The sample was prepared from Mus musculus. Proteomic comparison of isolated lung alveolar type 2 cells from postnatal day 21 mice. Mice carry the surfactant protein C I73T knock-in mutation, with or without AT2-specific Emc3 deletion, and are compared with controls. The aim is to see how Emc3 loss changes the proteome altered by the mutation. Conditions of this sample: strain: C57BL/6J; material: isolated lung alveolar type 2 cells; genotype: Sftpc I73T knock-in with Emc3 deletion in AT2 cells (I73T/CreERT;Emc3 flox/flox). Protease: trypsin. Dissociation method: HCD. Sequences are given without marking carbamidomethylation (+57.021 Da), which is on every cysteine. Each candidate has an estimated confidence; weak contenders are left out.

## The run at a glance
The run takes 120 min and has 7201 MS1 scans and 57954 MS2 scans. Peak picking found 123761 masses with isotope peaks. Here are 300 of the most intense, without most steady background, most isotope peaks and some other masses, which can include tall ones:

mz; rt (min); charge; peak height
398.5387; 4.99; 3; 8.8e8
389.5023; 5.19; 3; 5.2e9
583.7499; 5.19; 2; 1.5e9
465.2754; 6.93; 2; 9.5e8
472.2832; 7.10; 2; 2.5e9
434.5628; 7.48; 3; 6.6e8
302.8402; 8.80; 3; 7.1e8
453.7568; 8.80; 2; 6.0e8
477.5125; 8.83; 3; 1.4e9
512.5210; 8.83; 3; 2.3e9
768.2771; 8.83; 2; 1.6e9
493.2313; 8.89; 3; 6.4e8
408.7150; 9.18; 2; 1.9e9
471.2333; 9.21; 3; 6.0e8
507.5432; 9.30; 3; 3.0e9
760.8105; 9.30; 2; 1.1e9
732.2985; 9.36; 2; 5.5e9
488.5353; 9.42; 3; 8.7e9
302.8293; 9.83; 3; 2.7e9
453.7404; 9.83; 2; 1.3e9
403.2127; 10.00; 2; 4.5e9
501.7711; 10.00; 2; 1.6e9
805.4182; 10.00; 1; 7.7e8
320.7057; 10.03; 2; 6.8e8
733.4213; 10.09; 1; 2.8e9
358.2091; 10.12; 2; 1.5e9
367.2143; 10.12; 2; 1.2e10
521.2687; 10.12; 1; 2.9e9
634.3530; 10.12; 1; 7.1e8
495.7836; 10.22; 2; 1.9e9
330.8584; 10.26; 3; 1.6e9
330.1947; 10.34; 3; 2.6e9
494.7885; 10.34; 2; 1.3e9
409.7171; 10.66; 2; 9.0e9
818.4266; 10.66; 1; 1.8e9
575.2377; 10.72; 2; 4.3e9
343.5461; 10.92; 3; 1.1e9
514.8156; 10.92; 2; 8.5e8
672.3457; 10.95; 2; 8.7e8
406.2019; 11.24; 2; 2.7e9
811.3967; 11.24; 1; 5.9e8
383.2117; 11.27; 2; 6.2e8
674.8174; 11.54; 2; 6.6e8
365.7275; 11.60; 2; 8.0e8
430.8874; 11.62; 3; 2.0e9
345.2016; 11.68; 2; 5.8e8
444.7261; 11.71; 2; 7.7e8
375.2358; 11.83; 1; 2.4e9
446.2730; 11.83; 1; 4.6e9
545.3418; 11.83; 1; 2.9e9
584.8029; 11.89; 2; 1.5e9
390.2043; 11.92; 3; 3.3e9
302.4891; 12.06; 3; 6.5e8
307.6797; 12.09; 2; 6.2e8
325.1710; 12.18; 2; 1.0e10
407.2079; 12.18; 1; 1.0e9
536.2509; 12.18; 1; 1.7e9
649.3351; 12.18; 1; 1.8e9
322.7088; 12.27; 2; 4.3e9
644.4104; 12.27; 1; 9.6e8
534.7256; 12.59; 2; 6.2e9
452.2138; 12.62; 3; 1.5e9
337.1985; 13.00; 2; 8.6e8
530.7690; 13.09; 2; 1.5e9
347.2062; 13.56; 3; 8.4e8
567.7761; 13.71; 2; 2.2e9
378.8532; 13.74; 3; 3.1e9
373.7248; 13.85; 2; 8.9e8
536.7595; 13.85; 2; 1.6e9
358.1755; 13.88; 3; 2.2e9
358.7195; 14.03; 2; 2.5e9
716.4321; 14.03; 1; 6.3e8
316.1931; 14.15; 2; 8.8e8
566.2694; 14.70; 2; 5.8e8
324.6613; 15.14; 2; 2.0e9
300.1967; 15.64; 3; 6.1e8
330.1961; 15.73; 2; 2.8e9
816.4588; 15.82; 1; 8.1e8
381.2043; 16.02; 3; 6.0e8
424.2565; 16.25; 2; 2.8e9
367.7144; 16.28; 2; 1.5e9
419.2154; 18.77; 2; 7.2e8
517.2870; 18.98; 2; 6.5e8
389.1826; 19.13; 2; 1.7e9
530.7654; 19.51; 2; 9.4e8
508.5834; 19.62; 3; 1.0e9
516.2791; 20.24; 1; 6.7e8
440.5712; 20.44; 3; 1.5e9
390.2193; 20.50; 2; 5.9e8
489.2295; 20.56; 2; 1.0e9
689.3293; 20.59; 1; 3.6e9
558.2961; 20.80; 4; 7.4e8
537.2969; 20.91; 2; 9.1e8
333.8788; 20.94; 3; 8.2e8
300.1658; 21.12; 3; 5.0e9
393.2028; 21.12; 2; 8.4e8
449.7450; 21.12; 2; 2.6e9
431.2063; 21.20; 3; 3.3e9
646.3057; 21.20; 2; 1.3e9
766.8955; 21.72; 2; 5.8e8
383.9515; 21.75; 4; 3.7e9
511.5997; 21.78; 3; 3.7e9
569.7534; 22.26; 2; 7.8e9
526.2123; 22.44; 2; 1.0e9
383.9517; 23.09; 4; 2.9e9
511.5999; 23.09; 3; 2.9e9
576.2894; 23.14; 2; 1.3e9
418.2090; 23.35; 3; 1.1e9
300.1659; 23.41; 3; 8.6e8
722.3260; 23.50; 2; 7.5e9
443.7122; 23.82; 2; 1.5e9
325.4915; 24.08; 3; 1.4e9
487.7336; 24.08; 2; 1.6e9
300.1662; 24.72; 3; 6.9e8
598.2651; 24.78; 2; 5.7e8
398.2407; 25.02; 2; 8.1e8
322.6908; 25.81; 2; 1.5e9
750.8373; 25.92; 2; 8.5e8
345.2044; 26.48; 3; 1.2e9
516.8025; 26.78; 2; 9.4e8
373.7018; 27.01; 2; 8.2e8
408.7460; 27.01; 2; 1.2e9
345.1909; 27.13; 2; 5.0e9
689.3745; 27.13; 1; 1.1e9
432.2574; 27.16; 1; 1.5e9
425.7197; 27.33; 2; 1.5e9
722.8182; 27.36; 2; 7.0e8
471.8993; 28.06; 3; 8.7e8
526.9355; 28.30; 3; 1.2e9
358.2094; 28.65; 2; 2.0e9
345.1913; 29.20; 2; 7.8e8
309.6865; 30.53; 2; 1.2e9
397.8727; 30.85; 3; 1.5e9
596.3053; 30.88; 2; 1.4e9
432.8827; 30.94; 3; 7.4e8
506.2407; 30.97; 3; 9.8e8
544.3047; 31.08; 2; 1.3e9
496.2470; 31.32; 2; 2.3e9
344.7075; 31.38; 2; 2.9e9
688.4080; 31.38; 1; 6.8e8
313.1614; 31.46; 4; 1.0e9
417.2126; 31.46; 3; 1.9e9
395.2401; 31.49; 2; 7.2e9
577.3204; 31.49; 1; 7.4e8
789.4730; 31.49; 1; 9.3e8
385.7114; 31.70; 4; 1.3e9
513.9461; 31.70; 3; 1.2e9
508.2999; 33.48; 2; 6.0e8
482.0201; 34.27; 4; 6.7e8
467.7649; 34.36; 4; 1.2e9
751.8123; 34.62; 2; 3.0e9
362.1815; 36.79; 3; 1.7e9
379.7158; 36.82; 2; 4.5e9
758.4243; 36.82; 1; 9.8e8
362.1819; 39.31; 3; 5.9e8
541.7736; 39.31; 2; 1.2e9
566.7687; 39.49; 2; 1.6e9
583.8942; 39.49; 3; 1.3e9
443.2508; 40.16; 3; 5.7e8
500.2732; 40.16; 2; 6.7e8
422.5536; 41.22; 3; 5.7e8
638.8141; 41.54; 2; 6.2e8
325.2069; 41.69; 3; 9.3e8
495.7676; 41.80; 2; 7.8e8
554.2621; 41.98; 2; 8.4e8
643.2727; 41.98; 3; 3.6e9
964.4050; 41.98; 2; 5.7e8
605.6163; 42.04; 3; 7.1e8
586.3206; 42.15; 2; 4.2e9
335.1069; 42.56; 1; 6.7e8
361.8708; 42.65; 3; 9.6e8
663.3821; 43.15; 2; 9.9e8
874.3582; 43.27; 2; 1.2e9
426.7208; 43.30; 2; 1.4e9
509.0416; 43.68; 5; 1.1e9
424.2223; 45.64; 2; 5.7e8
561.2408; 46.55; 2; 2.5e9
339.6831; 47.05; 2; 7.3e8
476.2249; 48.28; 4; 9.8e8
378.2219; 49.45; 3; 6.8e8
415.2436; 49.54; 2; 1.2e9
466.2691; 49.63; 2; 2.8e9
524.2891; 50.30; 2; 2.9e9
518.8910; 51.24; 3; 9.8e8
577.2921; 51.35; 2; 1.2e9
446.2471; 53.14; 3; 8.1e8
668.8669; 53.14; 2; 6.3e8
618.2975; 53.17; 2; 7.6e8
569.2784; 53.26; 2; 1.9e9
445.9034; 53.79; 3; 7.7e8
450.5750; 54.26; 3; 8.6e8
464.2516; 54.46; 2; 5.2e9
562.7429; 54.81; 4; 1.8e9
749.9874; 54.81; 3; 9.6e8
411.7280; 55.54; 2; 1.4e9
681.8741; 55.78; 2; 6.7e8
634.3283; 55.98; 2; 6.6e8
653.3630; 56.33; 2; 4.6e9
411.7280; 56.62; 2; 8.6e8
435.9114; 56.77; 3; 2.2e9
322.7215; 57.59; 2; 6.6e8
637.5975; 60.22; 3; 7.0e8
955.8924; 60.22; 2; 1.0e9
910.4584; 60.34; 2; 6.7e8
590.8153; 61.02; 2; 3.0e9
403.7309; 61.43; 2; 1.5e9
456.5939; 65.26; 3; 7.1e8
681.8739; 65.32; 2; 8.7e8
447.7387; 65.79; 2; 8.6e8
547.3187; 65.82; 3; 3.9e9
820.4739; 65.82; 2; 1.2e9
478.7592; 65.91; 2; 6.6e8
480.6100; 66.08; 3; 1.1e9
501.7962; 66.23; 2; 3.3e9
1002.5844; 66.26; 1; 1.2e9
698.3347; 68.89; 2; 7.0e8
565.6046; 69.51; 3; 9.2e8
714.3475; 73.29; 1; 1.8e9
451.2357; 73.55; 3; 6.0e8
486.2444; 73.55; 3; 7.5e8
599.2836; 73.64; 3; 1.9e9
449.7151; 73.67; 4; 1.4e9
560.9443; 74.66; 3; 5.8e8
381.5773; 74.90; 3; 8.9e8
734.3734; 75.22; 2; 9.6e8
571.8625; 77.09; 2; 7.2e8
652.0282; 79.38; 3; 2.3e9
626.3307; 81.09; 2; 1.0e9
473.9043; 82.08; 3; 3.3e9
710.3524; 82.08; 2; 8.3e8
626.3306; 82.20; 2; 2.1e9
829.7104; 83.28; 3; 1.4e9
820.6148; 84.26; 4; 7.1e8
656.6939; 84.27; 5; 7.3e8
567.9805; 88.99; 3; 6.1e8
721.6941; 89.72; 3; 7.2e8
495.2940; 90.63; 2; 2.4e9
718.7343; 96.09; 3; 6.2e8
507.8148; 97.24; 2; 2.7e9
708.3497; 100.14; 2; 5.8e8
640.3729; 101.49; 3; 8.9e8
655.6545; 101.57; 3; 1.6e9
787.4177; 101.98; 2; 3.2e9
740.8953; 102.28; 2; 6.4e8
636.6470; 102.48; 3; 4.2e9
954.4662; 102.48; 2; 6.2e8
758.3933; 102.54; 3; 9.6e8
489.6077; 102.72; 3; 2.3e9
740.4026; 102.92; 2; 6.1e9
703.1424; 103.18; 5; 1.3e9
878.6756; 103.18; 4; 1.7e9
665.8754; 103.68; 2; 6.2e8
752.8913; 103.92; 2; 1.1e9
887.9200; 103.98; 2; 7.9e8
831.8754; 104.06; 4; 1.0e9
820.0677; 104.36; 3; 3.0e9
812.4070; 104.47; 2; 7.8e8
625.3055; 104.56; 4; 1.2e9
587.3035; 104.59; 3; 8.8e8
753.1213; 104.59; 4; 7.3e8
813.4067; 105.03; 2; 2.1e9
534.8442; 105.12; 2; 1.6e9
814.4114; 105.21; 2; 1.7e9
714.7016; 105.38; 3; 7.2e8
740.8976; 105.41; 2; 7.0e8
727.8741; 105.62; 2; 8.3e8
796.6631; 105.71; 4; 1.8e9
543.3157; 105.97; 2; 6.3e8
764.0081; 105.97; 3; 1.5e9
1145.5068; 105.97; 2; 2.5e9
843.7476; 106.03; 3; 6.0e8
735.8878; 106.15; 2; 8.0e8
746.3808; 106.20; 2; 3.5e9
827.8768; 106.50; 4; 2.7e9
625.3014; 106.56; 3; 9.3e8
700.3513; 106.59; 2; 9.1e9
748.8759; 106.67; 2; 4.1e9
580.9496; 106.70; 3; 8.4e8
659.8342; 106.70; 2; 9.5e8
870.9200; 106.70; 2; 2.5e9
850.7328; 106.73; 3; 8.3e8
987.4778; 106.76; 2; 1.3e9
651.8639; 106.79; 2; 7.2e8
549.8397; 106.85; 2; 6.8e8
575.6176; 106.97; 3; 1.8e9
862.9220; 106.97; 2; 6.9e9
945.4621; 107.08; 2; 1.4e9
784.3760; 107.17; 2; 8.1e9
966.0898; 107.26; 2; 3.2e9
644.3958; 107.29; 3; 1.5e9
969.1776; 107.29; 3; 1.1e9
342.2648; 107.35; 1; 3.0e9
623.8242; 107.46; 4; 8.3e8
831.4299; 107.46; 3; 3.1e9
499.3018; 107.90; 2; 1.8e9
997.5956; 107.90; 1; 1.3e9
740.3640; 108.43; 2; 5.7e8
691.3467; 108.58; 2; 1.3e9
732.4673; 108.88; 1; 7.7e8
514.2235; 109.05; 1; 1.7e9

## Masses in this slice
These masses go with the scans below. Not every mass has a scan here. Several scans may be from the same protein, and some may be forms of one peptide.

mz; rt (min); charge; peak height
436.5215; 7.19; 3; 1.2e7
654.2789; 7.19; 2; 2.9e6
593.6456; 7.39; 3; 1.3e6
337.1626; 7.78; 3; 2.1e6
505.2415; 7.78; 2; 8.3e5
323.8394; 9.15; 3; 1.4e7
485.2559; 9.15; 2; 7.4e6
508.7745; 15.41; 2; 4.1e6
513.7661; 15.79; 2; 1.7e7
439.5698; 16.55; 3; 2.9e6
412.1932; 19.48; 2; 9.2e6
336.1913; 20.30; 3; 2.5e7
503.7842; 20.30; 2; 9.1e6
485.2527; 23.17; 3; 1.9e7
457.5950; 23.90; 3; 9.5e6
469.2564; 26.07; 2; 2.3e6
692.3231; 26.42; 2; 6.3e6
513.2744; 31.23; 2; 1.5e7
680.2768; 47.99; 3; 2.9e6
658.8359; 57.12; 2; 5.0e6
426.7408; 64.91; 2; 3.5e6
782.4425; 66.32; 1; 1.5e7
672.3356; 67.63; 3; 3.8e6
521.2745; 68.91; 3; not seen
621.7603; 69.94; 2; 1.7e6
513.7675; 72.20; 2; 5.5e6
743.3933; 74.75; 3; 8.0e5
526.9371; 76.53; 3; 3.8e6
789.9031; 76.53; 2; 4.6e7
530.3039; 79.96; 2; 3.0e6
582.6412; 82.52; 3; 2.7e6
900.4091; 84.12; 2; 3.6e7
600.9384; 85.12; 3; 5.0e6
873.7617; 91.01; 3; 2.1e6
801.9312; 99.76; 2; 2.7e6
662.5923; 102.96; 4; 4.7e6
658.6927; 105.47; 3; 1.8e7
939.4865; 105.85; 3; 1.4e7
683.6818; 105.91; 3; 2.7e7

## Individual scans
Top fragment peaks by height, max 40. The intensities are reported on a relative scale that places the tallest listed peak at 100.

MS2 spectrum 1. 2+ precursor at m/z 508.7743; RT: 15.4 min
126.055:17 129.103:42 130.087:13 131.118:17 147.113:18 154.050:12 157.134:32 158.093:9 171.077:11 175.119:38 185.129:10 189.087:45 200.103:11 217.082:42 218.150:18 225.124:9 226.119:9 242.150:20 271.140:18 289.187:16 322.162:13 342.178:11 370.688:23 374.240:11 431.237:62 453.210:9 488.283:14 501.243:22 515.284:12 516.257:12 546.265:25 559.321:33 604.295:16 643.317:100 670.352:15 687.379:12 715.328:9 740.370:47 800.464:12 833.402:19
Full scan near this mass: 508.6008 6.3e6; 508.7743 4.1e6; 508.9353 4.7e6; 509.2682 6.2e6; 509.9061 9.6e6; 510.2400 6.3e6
Peak labels:
| m/z | ion |
|---|---|
| 189.09 | a2 |
| 129.10 | y1-H2O |
| 217.08 | b2 |
| 559.32 | y6 |
| 218.15 | y2 |
| 147.11 | y1 |
| 271.14 | internal QAA |
| 289.19 | y3 |
| 670.35 | y7-NH3 |
| 488.28 | y5 |
| 130.09 | y1-NH3 |
| 800.46 | y8 |
| 687.38 | y7 |
| 342.18 | internal AAQA |
Candidate sequences: {"SELQAAQAAK": 0.99}

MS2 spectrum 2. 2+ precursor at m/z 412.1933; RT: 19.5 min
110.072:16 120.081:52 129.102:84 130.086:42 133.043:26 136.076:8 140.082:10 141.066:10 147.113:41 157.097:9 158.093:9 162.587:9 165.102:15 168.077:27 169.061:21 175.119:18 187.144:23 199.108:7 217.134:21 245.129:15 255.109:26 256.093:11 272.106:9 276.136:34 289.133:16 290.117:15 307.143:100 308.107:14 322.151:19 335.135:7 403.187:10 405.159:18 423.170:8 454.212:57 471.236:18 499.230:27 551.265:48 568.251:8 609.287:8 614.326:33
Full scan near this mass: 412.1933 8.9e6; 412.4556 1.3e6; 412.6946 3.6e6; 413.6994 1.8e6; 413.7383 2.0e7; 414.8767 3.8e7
Peak labels:
| m/z | ion |
|---|---|
| 307.14 | y2 |
| 129.10 | y1-H2O |
| 454.21 | y3 |
| 120.08 | imm(F) |
| 551.27 | y4 |
| 130.09 | y1-NH3 |
| 147.11 | y1 |
| 276.14 | y4^2+ |
| 499.23 | b5-H2O |
| 168.08 | b2-H2O |
| 133.04 | imm(C(cam)) |
| 255.11 | b3-H2O |
| 217.13 | internal PF-CO |
| 169.06 | b2-NH3 |
| 405.16 | internal PFC |
| 289.13 | y2-H2O |
| 290.12 | y2-NH3 |
| 245.13 | internal PF |
| 308.11 | internal FC |
| 256.09 | b3-NH3 |
| 403.19 | precursor-H2O^2+ |
| 158.09 | a2 |
Candidate sequences: {"QGSPFCK": 0.99}

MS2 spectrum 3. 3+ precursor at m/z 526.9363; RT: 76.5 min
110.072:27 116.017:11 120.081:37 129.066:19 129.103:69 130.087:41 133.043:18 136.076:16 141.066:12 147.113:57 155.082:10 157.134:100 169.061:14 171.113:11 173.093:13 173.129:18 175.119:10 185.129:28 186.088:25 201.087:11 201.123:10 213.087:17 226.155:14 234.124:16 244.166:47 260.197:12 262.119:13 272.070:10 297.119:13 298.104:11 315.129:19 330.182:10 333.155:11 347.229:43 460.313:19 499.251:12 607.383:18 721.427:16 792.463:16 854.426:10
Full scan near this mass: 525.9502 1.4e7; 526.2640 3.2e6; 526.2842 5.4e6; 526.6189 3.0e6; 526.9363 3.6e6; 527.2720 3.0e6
Peak labels:
| m/z | ion |
|---|---|
| 157.13 | a2 |
| 129.10 | y1-H2O |
| 147.11 | y1 |
| 347.23 | y3 |
| 130.09 | y1-NH3 |
| 120.08 | imm(F) |
| 185.13 | b2 |
| 186.09 | internal AN |
| 315.13 | internal ANE |
| 460.31 | y4 |
| 133.04 | imm(C(cam)) |
| 607.38 | y5 |
| 173.13 | internal IS-CO |
| 792.46 | y7 |
| 721.43 | y6 |
| 234.12 | internal NF-CO |
| 262.12 | internal NF |
| 297.12 | internal ANE-H2O |
| 499.25 | b5 |
| 260.20 | y2 |
| 333.16 | internal ANF |
| 201.12 | internal IS |
Candidate sequences: {"AIANECQANFISIK": 0.99}

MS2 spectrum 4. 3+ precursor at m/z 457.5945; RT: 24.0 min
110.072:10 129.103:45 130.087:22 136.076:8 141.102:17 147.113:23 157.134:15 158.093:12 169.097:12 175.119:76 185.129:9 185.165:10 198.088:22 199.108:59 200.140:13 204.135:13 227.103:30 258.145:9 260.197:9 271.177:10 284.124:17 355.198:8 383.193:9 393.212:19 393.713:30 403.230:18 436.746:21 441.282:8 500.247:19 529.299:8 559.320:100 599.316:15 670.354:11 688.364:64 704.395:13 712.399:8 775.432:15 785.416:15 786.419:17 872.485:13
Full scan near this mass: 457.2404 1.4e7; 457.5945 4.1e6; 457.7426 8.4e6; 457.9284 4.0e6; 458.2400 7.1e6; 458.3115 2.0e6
Peak labels:
| m/z | ion |
|---|---|
| 129.10 | y1-H2O |
| 147.11 | y1 |
| 198.09 | b3-H2O |
| 130.09 | y1-NH3 |
| 436.75 | y8^2+ |
| 775.43 | y7 |
| 872.49 | y8 |
| 704.40 | y6 |
| 258.15 | y2-NH3 |
Candidate sequences: {"GSALVAPASDKVQK": 0.90}

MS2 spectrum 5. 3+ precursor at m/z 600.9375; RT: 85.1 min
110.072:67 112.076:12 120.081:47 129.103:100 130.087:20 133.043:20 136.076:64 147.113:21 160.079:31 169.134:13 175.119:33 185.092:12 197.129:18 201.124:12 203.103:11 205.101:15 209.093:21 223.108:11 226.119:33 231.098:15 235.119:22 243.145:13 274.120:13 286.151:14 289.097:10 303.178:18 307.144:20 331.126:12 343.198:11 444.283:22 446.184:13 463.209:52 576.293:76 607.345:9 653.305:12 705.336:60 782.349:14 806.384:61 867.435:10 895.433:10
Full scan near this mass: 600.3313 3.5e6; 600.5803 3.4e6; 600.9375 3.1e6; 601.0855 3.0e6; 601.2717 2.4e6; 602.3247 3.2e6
Peak labels:
| m/z | ion |
|---|---|
| 576.29 | y4 |
| 806.38 | y6 |
| 705.34 | y5 |
| 463.21 | y3 |
| 120.08 | imm(F) |
| 175.12 | y1 |
| 133.04 | imm(C(cam)) |
| 303.18 | y2 |
| 205.10 | a2 |
| 286.15 | y2-NH3 |
| 446.18 | y3-NH3 |
| 331.13 | internal SGAD |
Candidate sequences: {"MTN[Deamidated]GFSGADLTEICQR": 0.75, "other": 0.25}

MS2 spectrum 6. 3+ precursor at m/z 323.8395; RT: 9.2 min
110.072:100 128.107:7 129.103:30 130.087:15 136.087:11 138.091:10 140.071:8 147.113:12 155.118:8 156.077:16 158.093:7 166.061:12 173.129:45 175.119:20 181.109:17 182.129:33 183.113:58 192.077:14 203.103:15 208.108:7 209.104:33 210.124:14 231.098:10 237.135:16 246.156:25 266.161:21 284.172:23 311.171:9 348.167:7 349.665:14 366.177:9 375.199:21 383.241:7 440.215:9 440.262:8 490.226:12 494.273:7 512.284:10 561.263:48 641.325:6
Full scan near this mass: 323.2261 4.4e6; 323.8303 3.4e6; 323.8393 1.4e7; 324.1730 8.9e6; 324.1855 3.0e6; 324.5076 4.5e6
Peak labels:
| m/z | ion |
|---|---|
| 110.07 | imm(H) |
| 129.10 | y1-H2O |
| 284.17 | y2 |
| 266.16 | y2-H2O |
| 130.09 | y1-NH3 |
| 210.12 | b2-H2O |
| 147.11 | y1 |
| 512.28 | y4 |
| 366.18 | internal EVH |
| 440.22 | b4-H2O |
| 311.17 | b3-H2O |
| 383.24 | y3 |
| 494.27 | y4-H2O |
| 348.17 | internal EVH-H2O |
| 641.33 | y5 |
Candidate sequences: {"QVTEEVHK": 0.99}

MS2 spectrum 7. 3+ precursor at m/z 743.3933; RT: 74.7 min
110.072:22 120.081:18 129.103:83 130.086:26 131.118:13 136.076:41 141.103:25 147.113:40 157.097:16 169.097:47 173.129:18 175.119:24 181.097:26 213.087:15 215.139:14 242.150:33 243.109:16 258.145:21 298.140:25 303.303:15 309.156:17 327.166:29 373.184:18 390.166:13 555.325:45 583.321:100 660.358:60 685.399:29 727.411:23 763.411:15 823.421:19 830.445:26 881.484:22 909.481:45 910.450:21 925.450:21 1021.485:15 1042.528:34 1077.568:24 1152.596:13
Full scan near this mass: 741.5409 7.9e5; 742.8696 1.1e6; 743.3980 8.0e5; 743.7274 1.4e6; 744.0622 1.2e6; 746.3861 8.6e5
Peak labels:
| m/z | ion |
|---|---|
| 583.32 | b5 |
| 129.10 | y1-H2O |
| 660.36 | y6 |
| 909.48 | b8 |
| 555.33 | a5 |
| 136.08 | imm(Y) |
| 147.11 | y1 |
| 327.17 | internal PTQ |
| 130.09 | y1-NH3 |
| 1077.57 | b10 |
| 881.48 | a8 |
| 258.15 | y2-H2O |
| 910.45 | y8 |
| 823.42 | y7 |
| 373.18 | b3 |
| 309.16 | internal PTQ-H2O |
| 1021.49 | y9-NH3 |
| 763.41 | b7-H2O |
Candidate sequences: {"TRDPIPTQPALQSYPSSLEK": 0.90}

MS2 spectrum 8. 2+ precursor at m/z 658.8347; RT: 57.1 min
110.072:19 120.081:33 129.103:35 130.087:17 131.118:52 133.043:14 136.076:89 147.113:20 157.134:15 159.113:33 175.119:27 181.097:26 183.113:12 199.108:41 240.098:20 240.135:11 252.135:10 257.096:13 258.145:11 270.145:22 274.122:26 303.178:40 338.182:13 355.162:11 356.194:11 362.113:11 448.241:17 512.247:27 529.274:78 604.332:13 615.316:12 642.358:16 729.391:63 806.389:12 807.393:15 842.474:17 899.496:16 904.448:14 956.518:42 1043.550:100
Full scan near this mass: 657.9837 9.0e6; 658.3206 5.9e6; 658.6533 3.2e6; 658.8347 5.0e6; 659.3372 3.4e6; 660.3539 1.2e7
Peak labels:
| m/z | ion |
|---|---|
| 1043.55 | y10 |
| 529.27 | y4 |
| 729.39 | y6 |
| 956.52 | y9 |
| 303.18 | y2 |
| 512.25 | y4-NH3 |
| 175.12 | y1 |
| 274.12 | b2 |
| 842.47 | y7 |
| 899.50 | y8 |
| 642.36 | y5 |
| 133.04 | imm(C(cam)) |
| 240.14 | internal GIS-H2O |
| 356.19 | y6-H2O^2+ |
| 355.16 | internal PEQ |
| 258.15 | internal GIS |
| 362.11 | internal CSGG |
Candidate sequences: {"LCSGGISLPEQR": 0.99}

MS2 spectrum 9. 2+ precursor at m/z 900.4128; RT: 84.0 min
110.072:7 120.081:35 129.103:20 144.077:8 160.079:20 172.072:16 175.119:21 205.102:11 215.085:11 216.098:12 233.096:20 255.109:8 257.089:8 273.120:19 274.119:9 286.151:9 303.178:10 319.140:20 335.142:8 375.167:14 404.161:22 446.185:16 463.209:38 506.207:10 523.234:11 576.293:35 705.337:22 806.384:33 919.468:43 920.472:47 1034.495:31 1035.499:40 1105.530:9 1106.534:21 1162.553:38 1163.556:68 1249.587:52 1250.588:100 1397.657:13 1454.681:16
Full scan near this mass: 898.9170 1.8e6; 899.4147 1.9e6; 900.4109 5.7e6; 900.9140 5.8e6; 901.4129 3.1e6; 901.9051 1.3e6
Peak labels:
| m/z | ion |
|---|---|
| 1249.59 | y11 |
| 920.47 | y7 isotope |
| 919.47 | y7 |
| 1035.50 | y8 isotope |
| 1162.55 | y10 |
| 463.21 | y3 |
| 120.08 | imm(F) |
| 576.29 | y4 |
| 806.38 | y6 |
| 1034.50 | y8 |
| 404.16 | b4 |
| 705.34 | y5 |
| 175.12 | y1 |
| 233.10 | b2 |
| 319.14 | a3 |
| 273.12 | internal TNG |
| 172.07 | internal NG |
| 446.19 | y3-NH3 |
| 216.10 | internal TN |
| 205.10 | a2 |
| 215.09 | b2-H2O |
| 303.18 | y2 |
| 1105.53 | y9 |
| 286.15 | y2-NH3 |
| 255.11 | internal TNG-H2O |
| 144.08 | internal NG-CO |
Candidate sequences: {"MTNGFSGADLTEICQR": 0.99}

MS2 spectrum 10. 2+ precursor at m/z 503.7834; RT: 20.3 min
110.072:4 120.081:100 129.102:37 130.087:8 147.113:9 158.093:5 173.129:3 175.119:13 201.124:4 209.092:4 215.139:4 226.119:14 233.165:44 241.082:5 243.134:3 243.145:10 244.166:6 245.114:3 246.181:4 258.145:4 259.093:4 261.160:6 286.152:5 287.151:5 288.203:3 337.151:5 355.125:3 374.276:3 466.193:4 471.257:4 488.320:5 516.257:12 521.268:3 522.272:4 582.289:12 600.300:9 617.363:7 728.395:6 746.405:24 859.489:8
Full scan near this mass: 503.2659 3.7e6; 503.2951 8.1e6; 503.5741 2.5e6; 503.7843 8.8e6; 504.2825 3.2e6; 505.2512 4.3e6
Peak labels:
| m/z | ion |
|---|---|
| 120.08 | imm(F) |
| 233.17 | a2 |
| 129.10 | y1-H2O |
| 746.41 | y6 |
| 243.15 | internal NK |
| 147.11 | y1 |
| 130.09 | y1-NH3 |
| 859.49 | y7 |
| 617.36 | y5 |
| 261.16 | b2 |
| 728.40 | y6-H2O |
| 488.32 | y4 |
| 241.08 | internal EE-H2O |
| 259.09 | internal EE |
| 246.18 | y2 |
| 215.14 | internal LE-CO |
| 471.26 | internal ENKV |
| 243.13 | internal LE |
| 374.28 | y3 |
Candidate sequences: {"FLEENKVK": 0.99}

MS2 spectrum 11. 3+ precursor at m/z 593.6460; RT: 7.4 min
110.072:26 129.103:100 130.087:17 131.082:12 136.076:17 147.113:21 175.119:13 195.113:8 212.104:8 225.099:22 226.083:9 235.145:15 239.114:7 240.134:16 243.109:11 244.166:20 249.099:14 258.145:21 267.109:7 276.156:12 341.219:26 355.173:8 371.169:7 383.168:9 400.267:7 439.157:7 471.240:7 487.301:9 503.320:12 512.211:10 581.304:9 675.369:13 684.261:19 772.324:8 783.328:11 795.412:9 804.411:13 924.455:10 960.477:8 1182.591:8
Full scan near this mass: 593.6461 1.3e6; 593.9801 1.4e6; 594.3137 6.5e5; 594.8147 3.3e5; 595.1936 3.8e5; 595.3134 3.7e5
Peak labels:
| m/z | ion |
|---|---|
| 129.10 | y1-H2O |
| 341.22 | y3 |
| 147.11 | y1 |
| 244.17 | y2 |
| 130.09 | y1-NH3 |
| 581.30 | b5-NH3 |
Candidate sequences: {"KVNQQPNANDKNSPPK": 0.60, "other": 0.40}

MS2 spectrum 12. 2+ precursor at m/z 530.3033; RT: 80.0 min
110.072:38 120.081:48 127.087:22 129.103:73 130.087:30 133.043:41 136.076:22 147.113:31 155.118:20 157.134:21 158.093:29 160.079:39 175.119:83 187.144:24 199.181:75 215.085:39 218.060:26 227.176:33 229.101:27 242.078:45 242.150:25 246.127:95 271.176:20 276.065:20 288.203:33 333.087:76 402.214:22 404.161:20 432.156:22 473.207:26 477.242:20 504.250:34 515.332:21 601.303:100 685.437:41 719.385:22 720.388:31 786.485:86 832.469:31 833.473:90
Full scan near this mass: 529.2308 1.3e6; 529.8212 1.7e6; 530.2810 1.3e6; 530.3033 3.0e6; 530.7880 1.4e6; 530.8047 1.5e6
Peak labels:
| m/z | ion |
|---|---|
| 246.13 | a2 |
| 786.49 | y8 |
| 175.12 | y1 |
| 133.04 | a1 |
| 685.44 | y7 |
| 288.20 | y2 |
| 158.09 | y1-NH3 |
| 242.15 | internal GLA |
| 515.33 | y5 |
| 271.18 | y2-NH3 |
Candidate sequences: {"CLTGLAVGLR": 0.99}

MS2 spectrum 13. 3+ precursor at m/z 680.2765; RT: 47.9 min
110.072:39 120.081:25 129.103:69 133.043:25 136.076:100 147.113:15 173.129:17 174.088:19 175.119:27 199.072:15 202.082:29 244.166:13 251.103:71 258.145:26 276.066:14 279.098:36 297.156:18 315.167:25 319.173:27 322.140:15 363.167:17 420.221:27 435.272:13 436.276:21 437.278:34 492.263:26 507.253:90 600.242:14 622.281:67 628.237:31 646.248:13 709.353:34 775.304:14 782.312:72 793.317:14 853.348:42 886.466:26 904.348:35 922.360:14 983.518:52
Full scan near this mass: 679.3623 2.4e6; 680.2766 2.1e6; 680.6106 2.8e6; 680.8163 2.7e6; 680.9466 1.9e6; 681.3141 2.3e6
Peak labels:
| m/z | ion |
|---|---|
| 136.08 | imm(Y) |
| 507.25 | y5 |
| 782.31 | y7 |
| 622.28 | y6 |
| 853.35 | y8 |
| 110.07 | imm(H) |
| 904.35 | b7-H2O |
| 628.24 | b5-H2O |
| 175.12 | y1 |
| 420.22 | y4 |
| 319.17 | y3 |
| 133.04 | imm(C(cam)) |
| 120.08 | imm(F) |
| 199.07 | b2-H2O |
| 276.07 | internal CD |
| 775.30 | b6-H2O |
| 922.36 | b7 |
| 793.32 | b6 |
| 646.25 | b5 |
Candidate sequences: {"ESEYHFEYTACDSTGSR": 0.99}

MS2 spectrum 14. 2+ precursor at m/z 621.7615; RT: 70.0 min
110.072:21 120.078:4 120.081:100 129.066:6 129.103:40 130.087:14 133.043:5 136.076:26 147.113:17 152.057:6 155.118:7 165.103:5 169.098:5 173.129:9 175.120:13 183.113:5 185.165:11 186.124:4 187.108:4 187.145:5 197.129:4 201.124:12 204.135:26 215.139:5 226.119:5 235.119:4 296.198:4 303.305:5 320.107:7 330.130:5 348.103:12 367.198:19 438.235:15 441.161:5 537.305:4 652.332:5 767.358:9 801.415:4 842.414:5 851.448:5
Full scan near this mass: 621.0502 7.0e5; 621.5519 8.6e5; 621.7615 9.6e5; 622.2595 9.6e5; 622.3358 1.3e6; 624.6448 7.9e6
Peak labels:
| m/z | ion |
|---|---|
| 120.08 | imm(F) |
| 129.10 | y1-H2O |
| 204.14 | y2 |
| 136.08 | imm(Y) |
| 367.20 | y3 |
| 147.11 | y1 |
| 438.24 | y4 |
| 130.09 | y1-NH3 |
| 767.36 | y7 |
| 652.33 | y6 |
| 330.13 | internal DDV |
| 441.16 | internal Q[Ammonia-loss]DDV |
| 133.04 | a1 |
| 187.11 | y2-NH3 |
| 537.31 | y5 |
| 186.12 | y2-H2O |
Candidate sequences: {"CGFQ[Ammonia-loss]DDVAYGK": 0.60, "other": 0.40}

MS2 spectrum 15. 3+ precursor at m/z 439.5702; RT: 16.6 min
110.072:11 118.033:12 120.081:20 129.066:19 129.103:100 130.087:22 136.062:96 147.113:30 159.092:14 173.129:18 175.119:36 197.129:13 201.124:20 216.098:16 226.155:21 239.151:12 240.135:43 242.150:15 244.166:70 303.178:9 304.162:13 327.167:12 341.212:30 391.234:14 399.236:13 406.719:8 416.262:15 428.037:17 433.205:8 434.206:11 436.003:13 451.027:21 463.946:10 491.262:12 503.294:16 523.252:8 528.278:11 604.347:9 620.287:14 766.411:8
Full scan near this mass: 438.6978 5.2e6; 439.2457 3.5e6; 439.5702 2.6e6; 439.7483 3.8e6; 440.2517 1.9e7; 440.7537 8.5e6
Peak labels:
| m/z | ion |
|---|---|
| 175.12 | y1 |
| 503.29 | y4 |
| 416.26 | y3 |
| 399.24 | b3 |
| 528.28 | b4 |
| 303.18 | y2 |
Candidate sequences: {"RLEETNASIQR": 0.90}

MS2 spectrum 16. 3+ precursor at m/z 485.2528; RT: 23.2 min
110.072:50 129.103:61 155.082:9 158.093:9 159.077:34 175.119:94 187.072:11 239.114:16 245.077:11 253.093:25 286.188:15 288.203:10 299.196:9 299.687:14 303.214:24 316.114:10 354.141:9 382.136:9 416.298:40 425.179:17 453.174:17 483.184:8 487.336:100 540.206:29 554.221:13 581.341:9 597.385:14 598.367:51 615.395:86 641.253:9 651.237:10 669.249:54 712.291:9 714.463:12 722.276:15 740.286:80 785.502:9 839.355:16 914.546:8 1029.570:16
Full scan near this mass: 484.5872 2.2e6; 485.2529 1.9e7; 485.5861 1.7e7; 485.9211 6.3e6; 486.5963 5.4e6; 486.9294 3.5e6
Peak labels:
| m/z | ion |
|---|---|
| 487.34 | y4 |
| 175.12 | y1 |
| 615.40 | y5 |
| 740.29 | b7 |
| 669.25 | b6 |
| 598.37 | y5-NH3 |
| 110.07 | imm(H) |
| 416.30 | y3 |
| 159.08 | a2 |
| 540.21 | b5 |
| 253.09 | internal HD |
| 303.21 | y2 |
| 425.18 | b4 |
| 453.17 | internal HDEA |
| 839.36 | b8 |
| 239.11 | internal TH |
| 1029.57 | y9 |
| 286.19 | y2-NH3 |
| 722.28 | b7-H2O |
| 299.69 | y5-NH3^2+ |
| 714.46 | y6 |
| 245.08 | internal DE |
| 187.07 | b2 |
| 316.11 | internal DEA |
| 651.24 | b6-H2O |
| 158.09 | y1-NH3 |
| 354.14 | internal THD |
| 382.14 | internal HDE |
| 785.50 | y7 |
| 712.29 | a7 |
| 641.25 | a6 |
| 483.18 | internal THDE |
| 914.55 | y8 |
Candidate sequences: {"DATHDEAVQALKR": 0.99}

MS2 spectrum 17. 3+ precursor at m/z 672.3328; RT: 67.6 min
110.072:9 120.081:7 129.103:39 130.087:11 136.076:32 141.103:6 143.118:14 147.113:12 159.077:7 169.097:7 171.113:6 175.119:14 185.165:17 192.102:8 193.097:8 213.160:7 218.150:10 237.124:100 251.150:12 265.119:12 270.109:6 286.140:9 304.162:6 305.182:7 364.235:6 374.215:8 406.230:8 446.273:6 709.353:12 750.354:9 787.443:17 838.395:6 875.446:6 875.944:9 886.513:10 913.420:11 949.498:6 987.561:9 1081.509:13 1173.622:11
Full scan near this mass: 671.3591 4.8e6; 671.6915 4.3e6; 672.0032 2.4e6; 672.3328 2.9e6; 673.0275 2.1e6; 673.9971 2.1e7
Peak labels:
| m/z | ion |
|---|---|
| 237.12 | a2 |
| 129.10 | y1-H2O |
| 136.08 | imm(Y) |
| 143.12 | internal GL-CO |
| 147.11 | y1 |
| 265.12 | b2 |
| 130.09 | y1-NH3 |
| 218.15 | y2 |
| 286.14 | internal GLD |
| 406.23 | y4 |
| 305.18 | y3 |
| 120.08 | imm(F) |
| 159.08 | internal GT |
| 949.50 | y9 |
| 171.11 | internal GL |
Candidate sequences: {"TYGTSGLDN[Deamidated]RPLFGETSAK": 0.50, "TYGTSGLDNRPLFGETSAK as its M+1 isotope": 0.35, "other": 0.15}
Either deamidation, or the instrument picked a heavier isotope.

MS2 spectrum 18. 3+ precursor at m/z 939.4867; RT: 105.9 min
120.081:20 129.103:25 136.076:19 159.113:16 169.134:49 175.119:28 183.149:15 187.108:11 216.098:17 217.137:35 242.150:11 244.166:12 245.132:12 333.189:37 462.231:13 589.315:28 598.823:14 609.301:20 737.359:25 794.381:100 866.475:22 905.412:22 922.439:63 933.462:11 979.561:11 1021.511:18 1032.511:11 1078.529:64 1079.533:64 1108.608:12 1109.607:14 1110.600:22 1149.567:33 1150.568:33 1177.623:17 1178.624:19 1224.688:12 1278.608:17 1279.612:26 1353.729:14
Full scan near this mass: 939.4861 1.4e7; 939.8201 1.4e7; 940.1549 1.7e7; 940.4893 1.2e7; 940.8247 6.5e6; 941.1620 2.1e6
Peak labels:
| m/z | ion |
|---|---|
| 794.38 | y8 |
| 1079.53 | y11 isotope |
| 1078.53 | y11 |
| 922.44 | y9 |
| 333.19 | y3 |
| 217.14 | a2 |
| 1150.57 | y12 isotope |
| 1149.57 | y12 |
| 175.12 | y1 |
| 1279.61 | y13 isotope |
| 737.36 | y7 |
| 1110.60 | b9 |
| 905.41 | y9-NH3 |
| 609.30 | y5 |
| 120.08 | imm(F) |
| 1021.51 | y10 |
| 1278.61 | y13 |
| 159.11 | internal SV-CO |
| 462.23 | y4 |
| 245.13 | b2 |
| 187.11 | internal SV |
Candidate sequences: {"LMPLLRQEELESVEAGVQGGAFEGTR": 0.99}

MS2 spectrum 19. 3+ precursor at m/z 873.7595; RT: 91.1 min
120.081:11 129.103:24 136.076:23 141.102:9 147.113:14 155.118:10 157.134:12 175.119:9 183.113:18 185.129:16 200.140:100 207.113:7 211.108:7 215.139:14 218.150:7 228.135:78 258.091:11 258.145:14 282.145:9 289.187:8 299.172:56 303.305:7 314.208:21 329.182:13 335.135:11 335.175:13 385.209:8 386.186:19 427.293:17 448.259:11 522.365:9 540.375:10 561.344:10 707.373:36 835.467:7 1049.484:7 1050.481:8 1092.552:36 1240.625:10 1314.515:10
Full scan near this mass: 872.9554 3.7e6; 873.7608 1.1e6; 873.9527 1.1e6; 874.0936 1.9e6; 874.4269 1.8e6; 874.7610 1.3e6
Peak labels:
| m/z | ion |
|---|---|
| 200.14 | a2 |
| 228.14 | b2 |
| 299.17 | b3 |
| 707.37 | y7 |
| 1092.55 | y10 |
| 129.10 | y1-H2O |
| 136.08 | imm(Y) |
| 386.19 | internal PCK |
| 185.13 | internal IA |
| 147.11 | y1 |
| 215.14 | internal IT |
| 258.15 | internal TGV |
| 329.18 | internal TGVA |
| 157.13 | internal IA-CO |
| 258.09 | internal PC |
| 120.08 | imm(F) |
| 282.15 | b3-NH3 |
| 289.19 | y3 |
| 218.15 | y2 |
| 835.47 | y8 |
| 211.11 | b2-NH3 |
Candidate sequences: {"NIAITGVAYTSECFPCKPGTYAAK": 0.90}

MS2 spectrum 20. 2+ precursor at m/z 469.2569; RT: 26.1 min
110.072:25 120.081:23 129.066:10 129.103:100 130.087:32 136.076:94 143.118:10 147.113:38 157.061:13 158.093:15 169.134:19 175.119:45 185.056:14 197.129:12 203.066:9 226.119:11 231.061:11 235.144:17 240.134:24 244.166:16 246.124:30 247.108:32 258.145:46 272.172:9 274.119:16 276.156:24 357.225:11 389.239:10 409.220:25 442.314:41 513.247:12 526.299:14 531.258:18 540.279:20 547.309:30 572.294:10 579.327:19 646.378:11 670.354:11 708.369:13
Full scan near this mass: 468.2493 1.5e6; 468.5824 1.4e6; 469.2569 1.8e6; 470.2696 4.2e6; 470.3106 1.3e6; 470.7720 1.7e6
Peak labels:
| m/z | ion |
|---|---|
| 129.10 | y1-H2O |
| 136.08 | imm(Y) |
| 258.15 | y2-H2O |
| 147.11 | y1 |
| 130.09 | y1-NH3 |
| 547.31 | y5 |
| 276.16 | y2 |
| 531.26 | b5-H2O |
| 274.12 | b2-H2O |
| 646.38 | y6 |
| 389.24 | y3 |
Candidate sequences: {"QYVSAIEK": 0.99}

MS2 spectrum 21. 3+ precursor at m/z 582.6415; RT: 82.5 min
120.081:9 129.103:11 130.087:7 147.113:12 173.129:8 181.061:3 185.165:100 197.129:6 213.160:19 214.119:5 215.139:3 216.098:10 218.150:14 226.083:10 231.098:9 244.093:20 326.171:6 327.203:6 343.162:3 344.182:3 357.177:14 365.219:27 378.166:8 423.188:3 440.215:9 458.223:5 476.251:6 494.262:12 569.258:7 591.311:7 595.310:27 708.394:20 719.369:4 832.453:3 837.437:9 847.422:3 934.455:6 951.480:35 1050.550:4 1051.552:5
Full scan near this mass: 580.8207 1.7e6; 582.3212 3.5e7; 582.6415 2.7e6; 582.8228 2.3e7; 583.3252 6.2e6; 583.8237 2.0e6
Peak labels:
| m/z | ion |
|---|---|
| 440.22 | b4-H2O |
| 173.13 | a2 |
| 591.31 | y5 |
| 569.26 | b5-NH3 |
| 458.22 | b4 |
| 719.37 | y6 |
| 832.45 | y7 |
Candidate sequences: {"SLQEQTVQLQSELSR": 0.90}

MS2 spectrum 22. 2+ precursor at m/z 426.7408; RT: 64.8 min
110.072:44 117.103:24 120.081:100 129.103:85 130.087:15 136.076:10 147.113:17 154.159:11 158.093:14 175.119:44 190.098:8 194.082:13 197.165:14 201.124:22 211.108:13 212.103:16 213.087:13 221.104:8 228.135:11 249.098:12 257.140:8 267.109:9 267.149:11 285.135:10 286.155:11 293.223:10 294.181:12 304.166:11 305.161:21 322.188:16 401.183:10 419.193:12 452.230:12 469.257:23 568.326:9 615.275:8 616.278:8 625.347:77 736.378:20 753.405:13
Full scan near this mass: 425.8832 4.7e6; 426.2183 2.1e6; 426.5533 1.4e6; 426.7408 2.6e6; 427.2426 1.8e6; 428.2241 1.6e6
Peak labels:
| m/z | ion |
|---|---|
| 120.08 | imm(F) |
| 625.35 | y5 |
| 175.12 | y1 |
| 469.26 | y3 |
| 305.16 | y2-NH3 |
| 736.38 | y6-NH3 |
| 322.19 | y2 |
| 158.09 | y1-NH3 |
| 211.11 | b2-NH3 |
| 753.41 | y6 |
| 452.23 | y3-NH3 |
| 304.17 | internal GVF |
| 228.14 | b2 |
| 568.33 | y4 |
Candidate sequences: {"VQGVFFR": 0.99}

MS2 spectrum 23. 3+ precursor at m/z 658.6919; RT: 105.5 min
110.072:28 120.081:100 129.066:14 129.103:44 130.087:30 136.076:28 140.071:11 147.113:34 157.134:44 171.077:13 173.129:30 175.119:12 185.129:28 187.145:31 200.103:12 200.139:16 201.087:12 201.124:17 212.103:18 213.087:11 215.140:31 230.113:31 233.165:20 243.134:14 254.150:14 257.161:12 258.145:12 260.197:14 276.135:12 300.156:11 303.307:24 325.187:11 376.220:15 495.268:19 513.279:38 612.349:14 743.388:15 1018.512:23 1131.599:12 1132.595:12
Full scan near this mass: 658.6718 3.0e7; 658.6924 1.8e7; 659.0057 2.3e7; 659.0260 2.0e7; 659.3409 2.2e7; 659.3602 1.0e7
Peak labels:
| m/z | ion |
|---|---|
| 120.08 | imm(F) |
| 157.13 | a2 |
| 129.10 | y1-H2O |
| 513.28 | y4 |
| 147.11 | y1 |
| 187.15 | internal TL-CO |
| 215.14 | internal TL |
| 230.11 | internal QT |
| 130.09 | y1-NH3 |
| 173.13 | internal LS-CO |
| 110.07 | imm(H) |
| 185.13 | b2 |
| 1018.51 | y8 |
| 495.27 | y4-H2O |
| 212.10 | internal QT-H2O |
| 201.12 | internal LS |
| 743.39 | y6 |
| 376.22 | y3 |
| 612.35 | y5 |
| 258.15 | y2-NH3 |
| 276.14 | internal FQ |
| 257.16 | y2-H2O |
| 1132.60 | y9 isotope |
| 1131.60 | y9 |
| 200.10 | internal AQ |
Candidate sequences: {"LAQTLSTQLFQMVHTQK": 0.99}

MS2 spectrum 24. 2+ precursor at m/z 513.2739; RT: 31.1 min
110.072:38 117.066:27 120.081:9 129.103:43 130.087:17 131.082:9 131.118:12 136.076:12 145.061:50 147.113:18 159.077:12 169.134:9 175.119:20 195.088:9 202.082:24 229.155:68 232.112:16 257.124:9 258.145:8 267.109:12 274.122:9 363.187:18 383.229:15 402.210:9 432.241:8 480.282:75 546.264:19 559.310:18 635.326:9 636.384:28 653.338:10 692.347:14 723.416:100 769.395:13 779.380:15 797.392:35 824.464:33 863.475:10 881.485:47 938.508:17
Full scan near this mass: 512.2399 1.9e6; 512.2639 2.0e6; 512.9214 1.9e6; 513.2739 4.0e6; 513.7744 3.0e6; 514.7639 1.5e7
Peak labels:
| m/z | ion |
|---|---|
| 723.42 | y7 |
| 480.28 | y5 |
| 229.16 | y2 |
| 145.06 | b2 |
| 881.49 | y9 |
| 797.39 | b9 |
| 824.46 | y8 |
| 636.38 | y6 |
| 117.07 | a2 |
| 202.08 | b3 |
| 546.26 | b6 |
| 938.51 | y10 |
| 779.38 | b9-H2O |
| 383.23 | y4 |
| 769.40 | a9 |
| 159.08 | internal GT |
| 863.48 | y9-H2O |
| 402.21 | internal GTSR |
| 131.08 | internal GT-CO |
| 432.24 | y9-H2O^2+ |
Candidate sequences: {"SGGTSRPPGPL": 0.99}

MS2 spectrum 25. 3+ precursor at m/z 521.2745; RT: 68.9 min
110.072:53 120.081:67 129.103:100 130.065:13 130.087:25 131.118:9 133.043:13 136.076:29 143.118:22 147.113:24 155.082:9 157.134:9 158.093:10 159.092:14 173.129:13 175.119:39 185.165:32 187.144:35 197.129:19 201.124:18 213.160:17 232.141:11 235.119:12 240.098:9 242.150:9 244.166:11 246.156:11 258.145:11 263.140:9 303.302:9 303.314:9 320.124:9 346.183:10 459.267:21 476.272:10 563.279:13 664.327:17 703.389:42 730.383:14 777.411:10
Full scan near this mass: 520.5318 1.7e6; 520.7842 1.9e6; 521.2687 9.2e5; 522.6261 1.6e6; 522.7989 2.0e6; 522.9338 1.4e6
Peak labels:
| m/z | ion |
|---|---|
| 175.12 | y1 |
| 664.33 | y6 |
| 563.28 | y5 |
| 133.04 | imm(C(cam)) |
| 246.16 | y2 |
| 158.09 | y1-NH3 |
| 777.41 | y7 |
| 242.15 | b2 |
Candidate sequences: {"LQQLCAALTSTEAR": 0.90}

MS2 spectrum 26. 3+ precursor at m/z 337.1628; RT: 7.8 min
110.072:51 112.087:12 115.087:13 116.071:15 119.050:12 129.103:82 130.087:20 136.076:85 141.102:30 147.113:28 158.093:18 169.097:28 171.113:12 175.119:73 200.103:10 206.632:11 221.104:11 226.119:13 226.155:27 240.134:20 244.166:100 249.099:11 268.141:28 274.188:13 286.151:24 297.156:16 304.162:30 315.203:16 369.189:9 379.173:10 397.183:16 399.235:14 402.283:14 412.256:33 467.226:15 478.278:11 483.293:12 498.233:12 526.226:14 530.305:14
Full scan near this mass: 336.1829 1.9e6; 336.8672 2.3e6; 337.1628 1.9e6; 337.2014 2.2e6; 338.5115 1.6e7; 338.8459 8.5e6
Peak labels:
| m/z | ion |
|---|---|
| 136.08 | imm(Y) |
| 175.12 | y1 |
| 304.16 | y2 |
| 268.14 | b2-NH3 |
| 286.15 | y2-H2O |
| 158.09 | y1-NH3 |
| 397.18 | b3-NH3 |
| 467.23 | y3 |
| 526.23 | b4-NH3 |
| 112.09 | imm(R-NH3) |
Candidate sequences: {"QREEYER": 0.95}

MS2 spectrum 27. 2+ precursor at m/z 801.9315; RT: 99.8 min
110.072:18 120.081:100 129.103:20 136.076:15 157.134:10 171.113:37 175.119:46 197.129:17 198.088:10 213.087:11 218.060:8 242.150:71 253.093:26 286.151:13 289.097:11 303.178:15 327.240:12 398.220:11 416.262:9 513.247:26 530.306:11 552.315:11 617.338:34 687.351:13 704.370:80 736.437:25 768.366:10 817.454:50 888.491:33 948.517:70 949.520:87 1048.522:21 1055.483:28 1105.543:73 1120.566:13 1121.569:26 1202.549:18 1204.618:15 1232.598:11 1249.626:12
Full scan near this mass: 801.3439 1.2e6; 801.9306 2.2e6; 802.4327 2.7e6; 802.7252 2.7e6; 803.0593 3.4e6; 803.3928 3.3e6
Peak labels:
| m/z | ion |
|---|---|
| 242.15 | b3 |
| 948.52 | y8 |
| 175.12 | y1 |
| 171.11 | b2 |
| 736.44 | y6 |
| 136.08 | imm(Y) |
| 1120.57 | y10 |
| 552.32 | y4 |
Candidate sequences: {"LGALQGDPDALTLYR": 0.99}

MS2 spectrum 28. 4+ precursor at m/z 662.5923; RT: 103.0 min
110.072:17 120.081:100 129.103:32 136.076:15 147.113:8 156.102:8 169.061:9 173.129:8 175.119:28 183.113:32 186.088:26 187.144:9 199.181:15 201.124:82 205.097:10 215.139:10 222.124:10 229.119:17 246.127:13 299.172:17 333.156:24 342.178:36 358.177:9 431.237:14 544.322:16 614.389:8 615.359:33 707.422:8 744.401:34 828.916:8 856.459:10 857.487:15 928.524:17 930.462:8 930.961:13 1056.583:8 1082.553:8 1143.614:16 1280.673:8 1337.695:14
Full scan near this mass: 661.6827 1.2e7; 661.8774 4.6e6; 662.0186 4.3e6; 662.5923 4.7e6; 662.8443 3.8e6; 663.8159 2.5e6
Peak labels:
| m/z | ion |
|---|---|
| 120.08 | imm(F) |
| 201.12 | a2 |
| 744.40 | y6 |
| 615.36 | y5 |
| 175.12 | y1 |
| 186.09 | internal GQ |
| 333.16 | internal FGQ |
| 229.12 | b2 |
| 299.17 | internal GQL |
| 110.07 | imm(H) |
| 928.52 | y8 |
| 544.32 | y4 |
| 1143.61 | y10 |
| 857.49 | y7 |
| 1337.70 | y12 |
| 431.24 | y3 |
| 930.96 | y17^2+ isotope |
| 205.10 | internal FG |
| 358.18 | b3-H2O |
| 1280.67 | y11 |
| 1056.58 | y9 |
| 828.92 | y15-NH3^2+ |
| 930.46 | y17^2+ |
Candidate sequences: {"EVFGQLLADQAHGHSQALEALQQR as its M+1 isotope": 0.60, "EVFGQLLAN[Deamidated]QAHGHSQALEALQQR as its M+1 isotope": 0.25, "EVFGQLLANQ[Deamidated]AHGHSQALEALQQR as its M+1 isotope": 0.05}

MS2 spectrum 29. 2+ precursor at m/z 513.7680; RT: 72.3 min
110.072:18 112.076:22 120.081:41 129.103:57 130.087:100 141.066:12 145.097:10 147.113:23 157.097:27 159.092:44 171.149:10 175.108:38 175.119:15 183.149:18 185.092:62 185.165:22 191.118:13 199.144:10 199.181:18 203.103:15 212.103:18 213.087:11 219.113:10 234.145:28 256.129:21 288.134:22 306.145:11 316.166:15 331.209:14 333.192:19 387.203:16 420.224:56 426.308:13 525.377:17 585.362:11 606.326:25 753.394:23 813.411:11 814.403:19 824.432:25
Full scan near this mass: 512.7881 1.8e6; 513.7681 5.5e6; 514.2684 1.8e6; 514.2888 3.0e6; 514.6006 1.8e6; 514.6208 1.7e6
Peak labels:
| m/z | ion |
|---|---|
| 130.09 | y1-NH3 |
| 185.09 | b2-H2O |
| 129.10 | y1-H2O |
| 420.22 | y3 |
| 159.09 | imm(W) |
| 120.08 | imm(F) |
| 175.11 | a2 |
| 234.15 | y2 |
| 824.43 | y7 |
| 606.33 | y5 |
| 753.39 | y6 |
| 147.11 | y1 |
| 288.13 | internal AFS-H2O |
| 256.13 | b3-H2O |
| 203.10 | b2 |
| 191.12 | internal AF-CO |
| 306.15 | internal AFS |
| 219.11 | internal AF |
Candidate sequences: {"TTAFSVWSK": 0.99}

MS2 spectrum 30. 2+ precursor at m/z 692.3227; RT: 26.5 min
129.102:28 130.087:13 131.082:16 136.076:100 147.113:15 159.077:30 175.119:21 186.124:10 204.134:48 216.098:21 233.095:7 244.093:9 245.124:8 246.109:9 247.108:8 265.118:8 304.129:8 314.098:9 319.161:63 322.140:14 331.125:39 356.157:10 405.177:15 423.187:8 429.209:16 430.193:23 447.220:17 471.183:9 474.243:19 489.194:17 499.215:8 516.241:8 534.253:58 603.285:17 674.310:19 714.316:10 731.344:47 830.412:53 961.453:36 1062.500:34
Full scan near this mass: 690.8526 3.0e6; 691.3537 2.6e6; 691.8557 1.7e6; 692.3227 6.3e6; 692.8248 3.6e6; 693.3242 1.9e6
Peak labels:
| m/z | ion |
|---|---|
| 136.08 | imm(Y) |
| 830.41 | y7 |
| 731.34 | y6 |
| 961.45 | y8 |
| 1062.50 | y9 |
| 159.08 | b2 |
| 216.10 | internal EN-CO |
| 175.12 | y1 |
| 474.24 | y4 |
| 603.29 | y5 |
| 131.08 | a2 |
| 405.18 | b4-H2O |
| 322.14 | b3 |
| 714.32 | y6-NH3 |
| 244.09 | internal EN |
| 265.12 | internal YT |
| 304.13 | b3-H2O |
| 247.11 | internal YT-H2O |
| 423.19 | b4 |
| 233.10 | internal TM |
Candidate sequences: {"TGYTMVQENGQR": 0.99}

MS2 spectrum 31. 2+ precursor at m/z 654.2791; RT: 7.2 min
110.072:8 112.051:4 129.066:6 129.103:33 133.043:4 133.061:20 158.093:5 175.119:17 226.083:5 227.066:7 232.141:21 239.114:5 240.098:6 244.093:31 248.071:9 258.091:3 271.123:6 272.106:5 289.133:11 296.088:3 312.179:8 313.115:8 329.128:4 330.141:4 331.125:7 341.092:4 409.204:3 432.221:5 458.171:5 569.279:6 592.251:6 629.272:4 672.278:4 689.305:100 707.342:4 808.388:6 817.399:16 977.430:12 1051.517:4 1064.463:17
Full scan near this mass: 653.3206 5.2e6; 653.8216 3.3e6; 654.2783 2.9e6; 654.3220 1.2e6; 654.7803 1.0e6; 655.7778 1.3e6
Peak labels:
| m/z | ion |
|---|---|
| 689.31 | y6 |
| 244.09 | b2 |
| 232.14 | y2 |
| 1064.46 | y9 |
| 175.12 | y1 |
| 817.40 | y7 |
| 977.43 | y8 |
| 289.13 | internal CK |
| 248.07 | internal SC |
| 313.12 | b3-H2O |
| 331.13 | b3 |
| 227.07 | b2-NH3 |
| 592.25 | y5 |
| 458.17 | internal PCAE |
| 432.22 | y4 |
| 158.09 | y1-NH3 |
| 226.08 | b2-H2O |
| 329.13 | internal PCA |
| 133.04 | imm(C(cam)) |
| 672.28 | y6-NH3 |
| 258.09 | internal PC |
| 409.20 | y7^2+ |
Candidate sequences: {"DQSCKPCAEGR": 0.99}

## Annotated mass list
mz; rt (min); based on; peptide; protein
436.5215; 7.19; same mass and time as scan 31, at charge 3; DQSCKPCAEGR; Elapor1
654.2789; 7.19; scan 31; DQSCKPCAEGR; Elapor1
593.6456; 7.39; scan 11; KVNQQPNANDKNSPPK (uncertain); Usp14, if the peptide is right
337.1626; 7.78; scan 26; QREEYER; Tpr
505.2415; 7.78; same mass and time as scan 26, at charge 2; QREEYER; Tpr
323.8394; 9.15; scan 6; QVTEEVHK; Tpr
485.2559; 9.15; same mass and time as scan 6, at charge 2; QVTEEVHK; Tpr
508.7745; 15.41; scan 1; SELQAAQAAK; Pcnt
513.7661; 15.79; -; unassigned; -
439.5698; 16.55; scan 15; RLEETNASIQR; Pcnt
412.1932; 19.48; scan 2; QGSPFCK; Elapor1
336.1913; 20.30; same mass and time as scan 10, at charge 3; FLEENKVK; Arfip1
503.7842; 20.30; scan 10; FLEENKVK; Arfip1
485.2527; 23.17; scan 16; DATHDEAVQALKR; Sntb1
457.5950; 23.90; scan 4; GSALVAPASDKVQK; Ggcx
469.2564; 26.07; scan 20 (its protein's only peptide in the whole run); QYVSAIEK; Ccdc91 (rests on one peptide)
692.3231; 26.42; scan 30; TGYTMVQENGQR; Rbm47
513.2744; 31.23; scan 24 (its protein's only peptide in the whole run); SGGTSRPPGPL; H2-Aa (rests on one peptide)
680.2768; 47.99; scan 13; ESEYHFEYTACDSTGSR; Elapor1
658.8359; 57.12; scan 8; LCSGGISLPEQR; Elapor1
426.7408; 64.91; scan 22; VQGVFFR; Acyp1
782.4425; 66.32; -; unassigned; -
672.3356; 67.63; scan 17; TYGTSGLDN[Deamidated]RPLFGETSAK (uncertain); Tmem243
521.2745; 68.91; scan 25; LQQLCAALTSTEAR; Pcnt
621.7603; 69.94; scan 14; CGFQ[Ammonia-loss]DDVAYGK (uncertain); Myo1d, if the peptide is right
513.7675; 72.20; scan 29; TTAFSVWSK; Elapor1
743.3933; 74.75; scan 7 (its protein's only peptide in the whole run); TRDPIPTQPALQSYPSSLEK; Rnf31 (rests on one peptide)
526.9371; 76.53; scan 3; AIANECQANFISIK; Vcp
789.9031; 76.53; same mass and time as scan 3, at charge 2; AIANECQANFISIK; Vcp
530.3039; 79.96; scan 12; CLTGLAVGLR; Ckap5
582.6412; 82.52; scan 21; SLQEQTVQLQSELSR; Tpr
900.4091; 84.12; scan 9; MTNGFSGADLTEICQR; Vcp
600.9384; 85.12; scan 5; MTN[Deamidated]GFSGADLTEICQR (uncertain); Vcp, if the peptide is right
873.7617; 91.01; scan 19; NIAITGVAYTSECFPCKPGTYAAK; Elapor1
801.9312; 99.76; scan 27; LGALQGDPDALTLYR; Vps18
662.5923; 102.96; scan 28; EVFGQLLADQAHGHSQALEALQQR as its M+1 isotope (uncertain); -
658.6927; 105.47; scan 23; LAQTLSTQLFQMVHTQK; Arfip1
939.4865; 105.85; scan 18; LMPLLRQEELESVEAGVQGGAFEGTR; Ehd2
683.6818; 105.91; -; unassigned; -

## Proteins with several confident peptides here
- Scans 1, 15 and 25: 3 peptides of Pericentrin (Pcnt, P48725). These scans cover residues 1343-1353, 1515-1524 and 2180-2193 of its 2898 residues.
- Scans 2, 8, 13, 19, 29 and 31: 6 peptides of Endosome/lysosome-associated apoptosis and autophagy regulator 1 (Elapor1, A2AFS3). These scans cover residues 51-67, 105-115, 242-250, 259-289 and 883-894 of its 1009 residues.
- Scans 3 and 9: 2 peptides of Transitional endoplasmic reticulum ATPase (Vcp, Q01853). These scans cover residues 530-543 and 678-693 of its 806 residues. Scan 5 may belong here too.
- Scans 6, 21 and 26: 3 peptides of Nucleoprotein TPR (Tpr, F6ZDS4). These scans cover residues 514-520, 1055-1062 and 1587-1601 of its 2431 residues.
- Scans 10 and 23: 2 peptides of Arfaptin-1 (Arfip1, G5E8V9). These scans cover residues 178-194 and 317-324 of its 373 residues.